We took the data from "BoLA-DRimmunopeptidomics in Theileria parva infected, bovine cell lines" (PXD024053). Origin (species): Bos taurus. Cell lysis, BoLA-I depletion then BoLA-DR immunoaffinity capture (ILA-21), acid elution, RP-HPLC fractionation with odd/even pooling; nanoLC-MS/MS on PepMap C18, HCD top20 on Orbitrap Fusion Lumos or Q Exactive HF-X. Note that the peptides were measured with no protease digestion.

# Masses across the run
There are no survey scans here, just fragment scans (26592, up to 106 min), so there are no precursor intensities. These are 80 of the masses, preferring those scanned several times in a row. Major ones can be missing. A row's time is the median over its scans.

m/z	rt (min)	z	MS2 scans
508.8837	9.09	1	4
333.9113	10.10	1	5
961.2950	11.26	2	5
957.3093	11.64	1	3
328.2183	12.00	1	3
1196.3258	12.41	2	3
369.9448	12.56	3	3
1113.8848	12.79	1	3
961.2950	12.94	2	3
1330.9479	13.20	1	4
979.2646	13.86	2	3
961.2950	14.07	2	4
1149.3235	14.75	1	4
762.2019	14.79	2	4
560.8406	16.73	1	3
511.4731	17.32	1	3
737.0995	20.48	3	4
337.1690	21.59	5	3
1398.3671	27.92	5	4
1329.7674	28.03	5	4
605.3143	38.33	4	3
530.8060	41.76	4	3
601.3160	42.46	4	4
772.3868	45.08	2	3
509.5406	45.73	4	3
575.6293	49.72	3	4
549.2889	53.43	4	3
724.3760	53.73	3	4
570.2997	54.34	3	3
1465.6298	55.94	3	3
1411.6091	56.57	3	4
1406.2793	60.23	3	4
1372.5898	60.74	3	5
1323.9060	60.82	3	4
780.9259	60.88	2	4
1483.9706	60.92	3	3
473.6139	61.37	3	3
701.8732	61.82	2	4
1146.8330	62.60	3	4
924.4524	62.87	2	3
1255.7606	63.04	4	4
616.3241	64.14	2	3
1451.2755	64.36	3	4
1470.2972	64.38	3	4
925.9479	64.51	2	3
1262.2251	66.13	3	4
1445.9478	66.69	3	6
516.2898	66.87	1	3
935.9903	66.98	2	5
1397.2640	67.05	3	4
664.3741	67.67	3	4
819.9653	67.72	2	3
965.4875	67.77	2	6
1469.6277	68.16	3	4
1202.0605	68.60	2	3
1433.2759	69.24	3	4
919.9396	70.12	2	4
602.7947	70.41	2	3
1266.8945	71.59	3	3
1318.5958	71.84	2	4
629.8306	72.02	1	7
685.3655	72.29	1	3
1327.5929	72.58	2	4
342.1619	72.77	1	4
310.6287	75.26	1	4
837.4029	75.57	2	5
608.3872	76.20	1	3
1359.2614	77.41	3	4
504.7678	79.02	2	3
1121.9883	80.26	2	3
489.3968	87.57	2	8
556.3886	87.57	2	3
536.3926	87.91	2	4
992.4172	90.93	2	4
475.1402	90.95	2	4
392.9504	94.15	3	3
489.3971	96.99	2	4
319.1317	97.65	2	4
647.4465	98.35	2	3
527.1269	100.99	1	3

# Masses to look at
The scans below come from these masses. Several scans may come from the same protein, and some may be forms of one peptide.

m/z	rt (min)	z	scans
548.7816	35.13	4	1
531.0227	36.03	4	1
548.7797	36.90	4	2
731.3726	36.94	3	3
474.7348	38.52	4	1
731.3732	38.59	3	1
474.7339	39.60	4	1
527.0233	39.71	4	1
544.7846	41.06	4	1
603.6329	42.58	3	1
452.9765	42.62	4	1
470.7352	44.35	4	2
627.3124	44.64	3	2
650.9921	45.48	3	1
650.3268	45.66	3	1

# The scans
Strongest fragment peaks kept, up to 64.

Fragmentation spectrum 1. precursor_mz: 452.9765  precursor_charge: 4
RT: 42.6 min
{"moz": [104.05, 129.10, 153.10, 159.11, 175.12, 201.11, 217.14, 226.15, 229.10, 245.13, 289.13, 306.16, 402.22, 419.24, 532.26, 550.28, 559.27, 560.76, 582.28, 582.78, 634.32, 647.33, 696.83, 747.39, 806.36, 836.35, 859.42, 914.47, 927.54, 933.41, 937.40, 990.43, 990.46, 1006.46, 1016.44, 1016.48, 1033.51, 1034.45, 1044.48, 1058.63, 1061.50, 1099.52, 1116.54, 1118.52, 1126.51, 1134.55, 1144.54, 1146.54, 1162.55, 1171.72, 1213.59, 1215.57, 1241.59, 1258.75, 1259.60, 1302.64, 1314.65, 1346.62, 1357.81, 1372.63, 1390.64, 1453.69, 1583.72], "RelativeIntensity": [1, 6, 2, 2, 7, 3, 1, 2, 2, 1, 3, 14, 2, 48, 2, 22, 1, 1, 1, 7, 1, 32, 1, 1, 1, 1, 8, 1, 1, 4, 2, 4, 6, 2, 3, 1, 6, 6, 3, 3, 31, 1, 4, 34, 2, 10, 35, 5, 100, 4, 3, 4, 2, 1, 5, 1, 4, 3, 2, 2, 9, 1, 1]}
Fragment ions:
175.12	y1 +R
306.16	y2 +M
419.24	y3 +L
550.28	y4 +M
647.33	y5 +P
1583.72	y13
226.15	b2 +KP
859.42	b7
990.46	b8 +M
1061.50	b9 +A
1162.55	b10 +T
1259.60	b11 +P
1390.64	b12 +M
289.13	y2-NH3
402.22	y3-NH3
1044.48	b9-NH3
1144.54	b10-H2O
1241.59	b11-H2O
1372.63	b12-H2O
1033.51	a9
1134.55	a10
201.11	internal PM-CO
217.14	internal ML-CO
229.10	internal PM
245.13	internal ML
104.05	M immonium
Leading candidate: KPMSQMRMATPMLMR
Conf.: 0.99

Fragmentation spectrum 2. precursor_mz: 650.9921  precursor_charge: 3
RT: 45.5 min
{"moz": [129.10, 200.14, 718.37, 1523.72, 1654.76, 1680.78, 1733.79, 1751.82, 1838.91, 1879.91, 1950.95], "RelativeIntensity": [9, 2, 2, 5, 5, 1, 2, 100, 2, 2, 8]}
Fragment ions:
718.37	y6
1523.72	y13
1654.76	y14 +M
1751.82	y15 +P
1879.91	y16 +K
200.14	b2 +AK
1733.79	y15-H2O
1950.95	p
Leading candidate: AKPMSQMRMATPMLMRA
Conf.: 0.90

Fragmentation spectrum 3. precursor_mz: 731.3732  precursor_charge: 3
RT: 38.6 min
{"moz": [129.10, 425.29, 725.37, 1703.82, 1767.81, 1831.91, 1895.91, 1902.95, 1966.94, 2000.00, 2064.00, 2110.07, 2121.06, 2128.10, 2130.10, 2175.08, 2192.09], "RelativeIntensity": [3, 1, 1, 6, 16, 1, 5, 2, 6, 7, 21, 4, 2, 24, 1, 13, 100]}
Fragment ions:
1767.81	y15
1895.91	y16 +K
1966.94	y17 +A
2064.00	y18 +P
425.29	b4
1703.82	y15-CH4SO
1831.91	y16-CH4SO
1902.95	y17-CH4SO
2000.00	y18-CH4SO
725.37	p-H2O 3+
2192.09	p
Leading candidate: KPAKPMSQMRMATPM(+15.99)LMRA
Conf.: 0.20
Runners-up: KPAKPMSQMRM(+15.99)ATPMLMRA 0.10; KPAKPMSQMRMATPMLM(+15.99)RA 0.10; KPAKPMSQM(+15.99)RMATPMLMRA 0.10; other 0.50
Same sequence; the site is what is uncertain.

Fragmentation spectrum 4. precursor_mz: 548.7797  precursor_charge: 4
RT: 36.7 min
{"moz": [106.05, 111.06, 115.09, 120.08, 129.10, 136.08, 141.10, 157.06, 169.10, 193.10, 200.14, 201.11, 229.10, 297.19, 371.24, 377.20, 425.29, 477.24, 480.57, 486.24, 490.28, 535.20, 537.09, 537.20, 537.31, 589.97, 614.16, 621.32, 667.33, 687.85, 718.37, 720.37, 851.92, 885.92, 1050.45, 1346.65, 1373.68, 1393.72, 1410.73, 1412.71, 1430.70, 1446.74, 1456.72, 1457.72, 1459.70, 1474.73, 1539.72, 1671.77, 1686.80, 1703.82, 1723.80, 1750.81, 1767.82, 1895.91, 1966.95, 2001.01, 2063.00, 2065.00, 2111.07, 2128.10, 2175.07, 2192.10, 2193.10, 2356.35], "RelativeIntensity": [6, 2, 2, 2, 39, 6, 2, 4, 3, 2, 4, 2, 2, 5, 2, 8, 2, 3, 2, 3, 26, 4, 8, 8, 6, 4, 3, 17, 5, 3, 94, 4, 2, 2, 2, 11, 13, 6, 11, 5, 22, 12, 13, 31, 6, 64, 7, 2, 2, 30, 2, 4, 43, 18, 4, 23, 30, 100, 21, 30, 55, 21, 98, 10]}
Fragment ions:
377.20	y3 +MRA
490.28	y4 +L
621.32	y5 +M
718.37	y6 +P
1539.72	y13
1767.82	y15 +PM
1895.91	y16 +K
1966.95	y17 +A
297.19	b3 +KPA
425.29	b4 +K
1373.68	b12
1474.73	b13 +T
851.92	b15 2+ +PM
1703.82	y15-CH4SO
1410.73	b13-CH4SO
1456.72	b13-H2O
1446.74	a13
2192.10	p
Leading candidate: KPAKPMSQM(+15.99)RMATPMLMRA
Conf.: 0.55
Runners-up: KPAKPMSQMRM(+15.99)ATPMLMRA 0.30; KPAKPM(+15.99)SQMRMATPMLMRA 0.10
Same sequence; the site is what is uncertain.

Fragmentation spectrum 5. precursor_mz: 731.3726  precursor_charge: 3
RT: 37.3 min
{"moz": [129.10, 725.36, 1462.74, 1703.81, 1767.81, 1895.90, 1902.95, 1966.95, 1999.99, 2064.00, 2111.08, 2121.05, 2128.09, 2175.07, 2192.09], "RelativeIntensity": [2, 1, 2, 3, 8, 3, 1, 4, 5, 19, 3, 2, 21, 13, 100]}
Fragment ions:
1767.81	y15
1895.90	y16 +K
1966.95	y17 +A
2064.00	y18 +P
1703.81	y15-CH4SO
1902.95	y17-CH4SO
1999.99	y18-CH4SO
725.36	p-H2O 3+
2192.09	p
Leading candidate: KPAKPMSQMRMATPM(+15.99)LMRA
Conf.: 0.15
Runners-up: KPAKPMSQMRM(+15.99)ATPMLMRA 0.10; KPAKPMSQMRMATPMLM(+15.99)RA 0.10; KPAKPMSQM(+15.99)RMATPMLMRA 0.10; other 0.55
Same sequence; the site is what is uncertain.

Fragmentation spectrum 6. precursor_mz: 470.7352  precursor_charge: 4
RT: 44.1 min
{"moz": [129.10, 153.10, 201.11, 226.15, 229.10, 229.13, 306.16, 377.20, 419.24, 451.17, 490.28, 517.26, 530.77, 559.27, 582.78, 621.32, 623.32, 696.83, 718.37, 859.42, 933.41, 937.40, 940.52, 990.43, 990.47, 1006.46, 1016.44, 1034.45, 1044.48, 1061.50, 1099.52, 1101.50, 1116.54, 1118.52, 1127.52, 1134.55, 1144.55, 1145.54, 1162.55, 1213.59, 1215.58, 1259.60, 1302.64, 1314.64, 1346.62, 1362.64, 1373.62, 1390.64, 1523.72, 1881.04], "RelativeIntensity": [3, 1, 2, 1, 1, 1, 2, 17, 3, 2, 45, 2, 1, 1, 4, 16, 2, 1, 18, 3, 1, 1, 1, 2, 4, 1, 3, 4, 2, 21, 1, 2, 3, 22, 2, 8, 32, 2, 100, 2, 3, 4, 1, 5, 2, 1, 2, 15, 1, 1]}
Compared with scan 1, the neutral mass is about 71.03 Da heavier. Shared peaks include that scan's b2, b7, b8, b9, b10, b11 and b12. Shifted by that mass: scan 1's y2 to 377.20 (y3 here), y3 to 490.28 (y4 here), y4 to 621.32 (y5 here), y5 to 718.37 (y6 here).
Fragment ions:
377.20	y3 +MRA
490.28	y4 +L
621.32	y5 +M
718.37	y6 +P
1523.72	y13
226.15	b2 +KP
859.42	b7
990.47	b8 +M
1061.50	b9 +A
1162.55	b10 +T
1259.60	b11 +P
1390.64	b12 +M
229.13	y2-NH3
1044.48	b9-NH3
1144.55	b10-H2O
1373.62	b12-NH3
1134.55	a10
1362.64	a12
201.11	internal PM-CO
229.10	internal PM
Leading candidate: KPMSQMRMATPMLMRA
Conf.: 0.99

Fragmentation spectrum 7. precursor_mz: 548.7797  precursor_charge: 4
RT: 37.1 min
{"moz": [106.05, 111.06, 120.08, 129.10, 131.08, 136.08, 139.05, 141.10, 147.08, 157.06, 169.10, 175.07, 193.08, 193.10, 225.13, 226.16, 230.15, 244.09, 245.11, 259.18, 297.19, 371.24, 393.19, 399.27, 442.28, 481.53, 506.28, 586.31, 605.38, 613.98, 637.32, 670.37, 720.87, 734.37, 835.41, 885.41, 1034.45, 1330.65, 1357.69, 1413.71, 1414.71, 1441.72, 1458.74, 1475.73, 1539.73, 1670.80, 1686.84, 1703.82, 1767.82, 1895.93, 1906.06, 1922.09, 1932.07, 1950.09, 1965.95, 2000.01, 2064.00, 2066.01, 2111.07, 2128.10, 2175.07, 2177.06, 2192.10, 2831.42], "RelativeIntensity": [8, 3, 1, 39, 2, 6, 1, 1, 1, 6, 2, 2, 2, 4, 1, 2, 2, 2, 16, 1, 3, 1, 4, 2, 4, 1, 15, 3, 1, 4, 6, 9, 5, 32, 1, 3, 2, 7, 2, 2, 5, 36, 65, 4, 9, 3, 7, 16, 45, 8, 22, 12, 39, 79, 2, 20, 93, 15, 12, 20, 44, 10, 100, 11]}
Fragment ions:
393.19	y3 +M(+15.99)RA
506.28	y4 +L
637.32	y5 +M
734.37	y6 +P
835.41	y7 +T
1539.73	y13
1767.82	y15 +PM
1895.93	y16 +K
2064.00	y18 +PA
226.16	b2 +KP
297.19	b3 +A
1357.69	b12
1458.74	b13 +T
1686.84	b15 +PM
442.28	y4-CH4SO
670.37	y6-CH4SO
1475.73	y13-CH4SO
1703.82	y15-CH4SO
2000.01	y18-CH4SO
1441.72	b13-NH3
720.87	b13-H2O 2+
2192.10	p
Leading candidate: KPAKPMSQMRMATPMLM(+15.99)RA
Conf.: 0.99

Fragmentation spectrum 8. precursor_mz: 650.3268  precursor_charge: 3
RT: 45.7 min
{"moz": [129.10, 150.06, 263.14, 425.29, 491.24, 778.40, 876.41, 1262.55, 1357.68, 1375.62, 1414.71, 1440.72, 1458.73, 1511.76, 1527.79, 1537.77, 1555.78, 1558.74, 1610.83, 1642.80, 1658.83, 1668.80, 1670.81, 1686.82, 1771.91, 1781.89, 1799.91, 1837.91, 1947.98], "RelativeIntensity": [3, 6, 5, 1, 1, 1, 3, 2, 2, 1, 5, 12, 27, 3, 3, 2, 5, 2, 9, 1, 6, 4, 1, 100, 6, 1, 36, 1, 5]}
Relative to scan 7, the neutral mass is about 243.13 Da lighter. Recurring here: that scan's b12, b13 and b15. Shifted by that mass: scan 7's y3 to 150.06 (y1 here), y4 to 263.14 (y2 here), y6 to 491.24 (y4 here).
Fragment ions:
150.06	y1 +M
263.14	y2 +L
491.24	y4 +PM
425.29	b4
1357.68	b12
1458.73	b13 +T
1555.78	b14 +P
778.40	b14 2+
1686.82	b15 +M
1799.91	b16 +L
1440.72	b13-H2O
1537.77	b14-H2O
1668.80	b15-H2O
1781.89	b16-H2O
1527.79	a14
1658.83	a15
1771.91	a16
Leading candidate: KPAKPMSQMRMATPMLM
Conf.: 0.90

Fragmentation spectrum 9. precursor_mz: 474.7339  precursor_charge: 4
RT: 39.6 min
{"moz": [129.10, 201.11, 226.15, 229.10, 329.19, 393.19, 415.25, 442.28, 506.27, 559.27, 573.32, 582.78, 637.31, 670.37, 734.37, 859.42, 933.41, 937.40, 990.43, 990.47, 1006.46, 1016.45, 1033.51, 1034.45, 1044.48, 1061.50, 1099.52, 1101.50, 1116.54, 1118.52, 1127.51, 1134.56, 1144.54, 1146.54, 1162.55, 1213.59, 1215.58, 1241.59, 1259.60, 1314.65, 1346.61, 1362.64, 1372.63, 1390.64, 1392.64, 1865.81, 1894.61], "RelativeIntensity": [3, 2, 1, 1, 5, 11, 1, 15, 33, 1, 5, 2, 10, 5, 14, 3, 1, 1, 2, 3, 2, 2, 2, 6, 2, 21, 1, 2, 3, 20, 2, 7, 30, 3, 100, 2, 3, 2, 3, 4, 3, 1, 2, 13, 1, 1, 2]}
Relative to scan 6, the neutral mass is about 15.99 Da heavier. Recurring here: that scan's b2, b7, b8, b9, b10, b11 and b12. Shifted by that mass: scan 6's y3 to 393.19, y4 to 506.27, y5 to 637.31, y6 to 734.37.
Fragment ions:
393.19	y3 +M(+15.99)RA
506.27	y4 +L
637.31	y5 +M
734.37	y6 +P
226.15	b2 +KP
859.42	b7
990.47	b8 +M
1061.50	b9 +A
1162.55	b10 +T
1259.60	b11 +P
1390.64	b12 +M
329.19	y3-CH4SO
442.28	y4-CH4SO
573.32	y5-CH4SO
670.37	y6-CH4SO
1044.48	b9-NH3
1144.54	b10-H2O
1241.59	b11-H2O
1372.63	b12-H2O
1033.51	a9
1134.56	a10
201.11	internal PM-CO
229.10	internal PM
Leading candidate: KPMSQMRMATPMLM(+15.99)RA
Conf.: 0.99

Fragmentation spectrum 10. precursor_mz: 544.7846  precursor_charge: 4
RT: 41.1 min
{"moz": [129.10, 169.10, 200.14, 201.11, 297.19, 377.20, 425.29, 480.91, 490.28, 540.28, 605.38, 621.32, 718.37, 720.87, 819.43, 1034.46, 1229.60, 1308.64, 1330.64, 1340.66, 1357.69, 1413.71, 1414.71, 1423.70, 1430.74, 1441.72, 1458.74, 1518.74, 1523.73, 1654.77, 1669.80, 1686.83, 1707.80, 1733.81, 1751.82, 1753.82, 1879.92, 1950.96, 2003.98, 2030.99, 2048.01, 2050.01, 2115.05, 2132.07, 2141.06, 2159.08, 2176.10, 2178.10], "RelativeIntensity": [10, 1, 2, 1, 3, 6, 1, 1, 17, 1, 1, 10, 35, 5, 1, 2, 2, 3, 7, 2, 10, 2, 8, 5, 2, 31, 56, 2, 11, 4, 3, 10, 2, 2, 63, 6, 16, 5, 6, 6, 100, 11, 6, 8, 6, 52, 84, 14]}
Against scan 7, the neutral mass is about 15.98 Da lighter. Recurring here: scan 7's b3, b12, b13 and b15. Shifted by that mass: that scan's y6 to 718.37, y13 to 1523.73, y15 to 1751.82, y16 to 1879.92, y18 to 2048.01.
Fragment ions:
377.20	y3 +MRA
490.28	y4 +L
621.32	y5 +M
718.37	y6 +P
1308.64	y11
1523.73	y13 +SQ
1654.77	y14 +M
1751.82	y15 +P
1879.92	y16 +K
1950.96	y17 +A
2048.01	y18 +P
297.19	b3 +KPA
425.29	b4 +K
1357.69	b12
1458.74	b13 +T
1686.83	b15 +PM
1733.81	y15-H2O
2030.99	y18-NH3
1340.66	b12-NH3
1441.72	b13-NH3
720.87	b13-H2O 2+
1669.80	b15-NH3
1430.74	a13
540.28	p-H2O 4+
2176.10	p
169.10	internal PA
200.14	internal AK
Leading candidate: KPAKPMSQMRMATPMLMRA
Conf.: 0.99

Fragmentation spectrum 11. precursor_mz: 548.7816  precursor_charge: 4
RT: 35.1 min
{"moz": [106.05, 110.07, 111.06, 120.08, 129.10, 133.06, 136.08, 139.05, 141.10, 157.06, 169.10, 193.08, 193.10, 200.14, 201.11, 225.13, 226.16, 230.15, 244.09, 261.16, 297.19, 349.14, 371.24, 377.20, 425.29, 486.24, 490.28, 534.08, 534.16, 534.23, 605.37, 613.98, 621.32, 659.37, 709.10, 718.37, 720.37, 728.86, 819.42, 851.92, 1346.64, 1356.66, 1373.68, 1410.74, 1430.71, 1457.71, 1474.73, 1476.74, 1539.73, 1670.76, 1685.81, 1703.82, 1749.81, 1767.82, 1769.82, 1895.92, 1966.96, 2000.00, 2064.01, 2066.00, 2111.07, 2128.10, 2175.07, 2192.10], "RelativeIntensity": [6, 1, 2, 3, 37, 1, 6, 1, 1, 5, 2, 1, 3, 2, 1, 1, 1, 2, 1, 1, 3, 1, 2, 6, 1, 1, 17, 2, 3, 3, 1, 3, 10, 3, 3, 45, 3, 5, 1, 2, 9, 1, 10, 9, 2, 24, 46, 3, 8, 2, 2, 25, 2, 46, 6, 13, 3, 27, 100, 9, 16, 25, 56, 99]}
Same precursor as scan 7, but 2 min earlier. A modification may sit on another residue here, which would move the fragments between the two sites. Shared peaks include scan 7's b2, b3, y13, y15, y16 and y18.
Fragment ions:
377.20	y3 +MRA
490.28	y4 +L
621.32	y5 +M
718.37	y6 +P
819.42	y7 +T
1539.73	y13
1670.76	y14 +M
1767.82	y15 +P
1895.92	y16 +K
1966.96	y17 +A
2064.01	y18 +P
226.16	b2 +KP
297.19	b3 +A
425.29	b4 +K
1373.68	b12
1474.73	b13 +T
851.92	b15 2+ +PM
1703.82	y15-CH4SO
1749.81	y15-H2O
2000.00	y18-CH4SO
1356.66	b12-NH3
1410.74	b13-CH4SO
1457.71	b13-NH3
728.86	b13-H2O 2+
1685.81	b15-NH3
2192.10	p
141.10	internal PA-CO
169.10	internal PA
200.14	internal AK
Leading candidate: KPAKPMSQM(+15.99)RMATPMLMRA
Conf.: 0.60
Runners-up: KPAKPMSQMRM(+15.99)ATPMLMRA 0.30; KPAKPM(+15.99)SQMRMATPMLMRA 0.10
Same sequence; the site is what is uncertain.

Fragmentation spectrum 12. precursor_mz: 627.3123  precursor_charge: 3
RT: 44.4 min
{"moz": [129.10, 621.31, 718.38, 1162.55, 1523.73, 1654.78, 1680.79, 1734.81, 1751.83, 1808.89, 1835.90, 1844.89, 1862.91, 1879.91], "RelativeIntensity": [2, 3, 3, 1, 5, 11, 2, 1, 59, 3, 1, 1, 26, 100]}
Same neutral mass as scan 6, at another charge and at about the same time. The peaks in common include that scan's b10, y6 and y13.
Fragment ions:
718.38	y6
1523.73	y13
1654.78	y14 +M
1751.83	y15 +P
1162.55	b10
1734.81	y15-NH3
1879.91	p
Leading candidate: KPMSQMRMATPMLMRA
Conf.: 0.90

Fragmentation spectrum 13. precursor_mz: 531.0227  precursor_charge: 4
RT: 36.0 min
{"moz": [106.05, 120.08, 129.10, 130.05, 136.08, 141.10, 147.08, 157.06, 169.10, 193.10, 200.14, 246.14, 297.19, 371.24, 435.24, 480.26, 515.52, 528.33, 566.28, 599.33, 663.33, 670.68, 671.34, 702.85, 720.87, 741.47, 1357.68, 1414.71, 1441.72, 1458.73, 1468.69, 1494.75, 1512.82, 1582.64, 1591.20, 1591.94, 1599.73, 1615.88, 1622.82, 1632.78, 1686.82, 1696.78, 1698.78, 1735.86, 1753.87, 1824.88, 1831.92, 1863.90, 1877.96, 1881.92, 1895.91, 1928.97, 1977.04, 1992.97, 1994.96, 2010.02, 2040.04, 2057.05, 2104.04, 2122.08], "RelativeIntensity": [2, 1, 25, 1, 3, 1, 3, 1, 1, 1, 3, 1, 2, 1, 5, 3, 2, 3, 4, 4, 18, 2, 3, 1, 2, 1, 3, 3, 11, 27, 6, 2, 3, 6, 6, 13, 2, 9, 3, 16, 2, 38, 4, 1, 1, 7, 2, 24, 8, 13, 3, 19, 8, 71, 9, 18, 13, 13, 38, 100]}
Compared with scan 7, this peptide measures about 71.03 Da lighter. The peaks in common include scan 7's b3, b12, b13 and b15. Moved by the same mass: that scan's y4 to 435.24 (y3 here), y5 to 566.28 (y4 here), y6 to 663.33 (y5 here), y13 to 1468.69 (y12 here), y15 to 1696.78 (y14 here).
Fragment ions:
435.24	y3 +LM(+15.99)R
566.28	y4 +M
663.33	y5 +P
1468.69	y12
1599.73	y13 +M
1696.78	y14 +P
1824.88	y15 +K
1895.91	y16 +A
1992.97	y17 +P
297.19	b3 +KPA
1357.68	b12
1458.73	b13 +T
1686.82	b15 +PM
371.24	y3-CH4SO
599.33	y5-CH4SO
1632.78	y14-CH4SO
1831.92	y16-CH4SO
1928.97	y17-CH4SO
1441.72	b13-NH3
720.87	b13-H2O 2+
Leading candidate: KPAKPMSQMRMATPMLM(+15.99)R
Conf.: 0.95

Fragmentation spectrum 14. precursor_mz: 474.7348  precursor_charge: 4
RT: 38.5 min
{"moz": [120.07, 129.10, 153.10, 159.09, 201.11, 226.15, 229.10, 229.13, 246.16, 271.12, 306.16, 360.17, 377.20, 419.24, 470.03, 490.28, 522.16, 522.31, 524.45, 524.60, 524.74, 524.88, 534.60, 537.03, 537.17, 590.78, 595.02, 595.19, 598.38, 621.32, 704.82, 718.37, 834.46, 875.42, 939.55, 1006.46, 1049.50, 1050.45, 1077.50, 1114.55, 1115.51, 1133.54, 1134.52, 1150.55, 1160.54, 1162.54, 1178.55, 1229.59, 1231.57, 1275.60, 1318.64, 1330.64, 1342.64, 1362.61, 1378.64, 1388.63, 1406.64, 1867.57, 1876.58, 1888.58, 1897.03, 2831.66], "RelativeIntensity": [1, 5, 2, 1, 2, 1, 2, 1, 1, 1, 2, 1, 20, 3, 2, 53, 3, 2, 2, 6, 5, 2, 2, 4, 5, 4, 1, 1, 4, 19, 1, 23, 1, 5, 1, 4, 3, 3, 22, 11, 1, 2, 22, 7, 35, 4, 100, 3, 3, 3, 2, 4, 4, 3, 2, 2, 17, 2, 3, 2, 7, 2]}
Relative to scan 6, the neutral mass is about 16.00 Da heavier. The peaks in common include that scan's b2, y3, y4, y5 and y6. Shifted by that mass: scan 6's b7 to 875.42, b8 to 1006.46, b9 to 1077.50, b10 to 1178.55, b11 to 1275.60.
Fragment ions:
246.16	y2 +RA
377.20	y3 +M
490.28	y4 +L
621.32	y5 +M
718.37	y6 +P
226.15	b2 +KP
875.42	b7
1006.46	b8 +M
1077.50	b9 +A
1178.55	b10 +T
1275.60	b11 +P
1406.64	b12 +M
229.13	y2-NH3
1114.55	b10-CH4SO
1160.54	b10-H2O
1342.64	b12-CH4SO
1388.63	b12-H2O
1049.50	a9
1150.55	a10
1378.64	a12
201.11	internal PM-CO
229.10	internal PM
Leading candidate: KPM(+15.99)SQMRMATPMLMRA
Conf.: 0.55
Runners-up: KPMSQM(+15.99)RMATPMLMRA 0.35; KPMSQMRM(+15.99)ATPMLMRA 0.10
Same sequence; the site is what is uncertain.

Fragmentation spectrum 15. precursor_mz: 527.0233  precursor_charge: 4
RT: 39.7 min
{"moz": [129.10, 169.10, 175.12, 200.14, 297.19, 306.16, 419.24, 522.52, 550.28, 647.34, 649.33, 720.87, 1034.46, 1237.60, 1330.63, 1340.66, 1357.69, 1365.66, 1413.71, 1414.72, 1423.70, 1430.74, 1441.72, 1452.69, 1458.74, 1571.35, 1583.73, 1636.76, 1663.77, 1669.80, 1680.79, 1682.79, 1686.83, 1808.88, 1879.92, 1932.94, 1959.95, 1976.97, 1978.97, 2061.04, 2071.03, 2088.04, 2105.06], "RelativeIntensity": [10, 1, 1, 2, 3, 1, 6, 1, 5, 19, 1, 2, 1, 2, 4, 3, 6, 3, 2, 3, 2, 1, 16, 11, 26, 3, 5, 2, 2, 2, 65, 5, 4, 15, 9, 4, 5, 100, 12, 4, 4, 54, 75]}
Relative to scan 13, this peptide measures about 16.00 Da lighter. The peaks in common include that scan's b3, b12, b13 and b15. Shifted by that mass: scan 13's y3 to 419.24, y4 to 550.28, y5 to 647.34, y12 to 1452.69, y13 to 1583.73.
Fragment ions:
175.12	y1 +R
306.16	y2 +M
419.24	y3 +L
550.28	y4 +M
647.34	y5 +P
1237.60	y10
1365.66	y11 +Q
1452.69	y12 +S
1583.73	y13 +M
1680.79	y14 +P
1808.88	y15 +K
1879.92	y16 +A
1976.97	y17 +P
297.19	b3 +KPA
1357.69	b12
1458.74	b13 +T
1686.83	b15 +PM
1663.77	y14-NH3
1959.95	y17-NH3
1340.66	b12-NH3
1441.72	b13-NH3
720.87	b13-H2O 2+
1669.80	b15-NH3
1430.74	a13
522.52	p-H2O 4+
2105.06	p
169.10	internal PA
200.14	internal AK
Leading candidate: KPAKPMSQMRMATPMLMR
Conf.: 0.99

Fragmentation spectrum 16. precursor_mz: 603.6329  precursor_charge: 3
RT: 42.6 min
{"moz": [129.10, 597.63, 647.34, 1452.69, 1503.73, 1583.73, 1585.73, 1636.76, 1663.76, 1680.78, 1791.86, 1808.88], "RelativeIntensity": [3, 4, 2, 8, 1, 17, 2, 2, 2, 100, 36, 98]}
Compared with scan 12, this peptide measures about 71.04 Da lighter. Shifted by that mass: scan 12's y6 to 647.34 (y5 here), y13 to 1452.69 (y12 here), y14 to 1583.73 (y13 here), y15 to 1680.78 (y14 here).
Fragment ions:
647.34	y5
1452.69	y12
1583.73	y13 +M
1680.78	y14 +P
1503.73	b13
1663.76	y14-NH3
597.63	p-H2O 3+
1808.88	p
Leading candidate: KPMSQMRMATPMLMR
Conf.: 0.90

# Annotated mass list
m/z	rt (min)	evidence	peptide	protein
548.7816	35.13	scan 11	KPAKPMSQM(+15.99)RMATPMLMRA (site uncertain)	CD74
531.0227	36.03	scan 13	KPAKPMSQMRMATPMLM(+15.99)R	CD74
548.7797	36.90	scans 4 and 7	KPAKPMSQMRMATPMLM(+15.99)RA	CD74
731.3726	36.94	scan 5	KPAKPMSQMRMATPM(+15.99)LMRA (only a guess)	CD74, if the peptide is right
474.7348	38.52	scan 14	KPM(+15.99)SQMRMATPMLMRA (site uncertain)	CD74
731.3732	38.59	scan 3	KPAKPMSQMRMATPM(+15.99)LMRA (only a guess)	CD74, if the peptide is right
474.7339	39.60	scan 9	KPMSQMRMATPMLM(+15.99)RA	CD74
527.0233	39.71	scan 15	KPAKPMSQMRMATPMLMR	CD74
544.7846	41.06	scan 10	KPAKPMSQMRMATPMLMRA	CD74
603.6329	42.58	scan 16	KPMSQMRMATPMLMR	CD74
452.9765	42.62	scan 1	KPMSQMRMATPMLMR	CD74
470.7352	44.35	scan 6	KPMSQMRMATPMLMRA	CD74
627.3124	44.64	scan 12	KPMSQMRMATPMLMRA	CD74
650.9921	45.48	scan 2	AKPMSQMRMATPMLMRA	CD74
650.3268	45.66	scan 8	KPAKPMSQMRMATPMLM	CD74

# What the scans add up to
- Scans 1, 2, 4, 6, 7, 8, 9, 10, 11, 12, 13, 14, 15 and 16: 6 peptides of Ia antigen-associated invariant chain (CD74, A0A3Q1MEG8). These scans cover residues 83-101 of its 268 residues. Scans 3 and 5 may belong here too.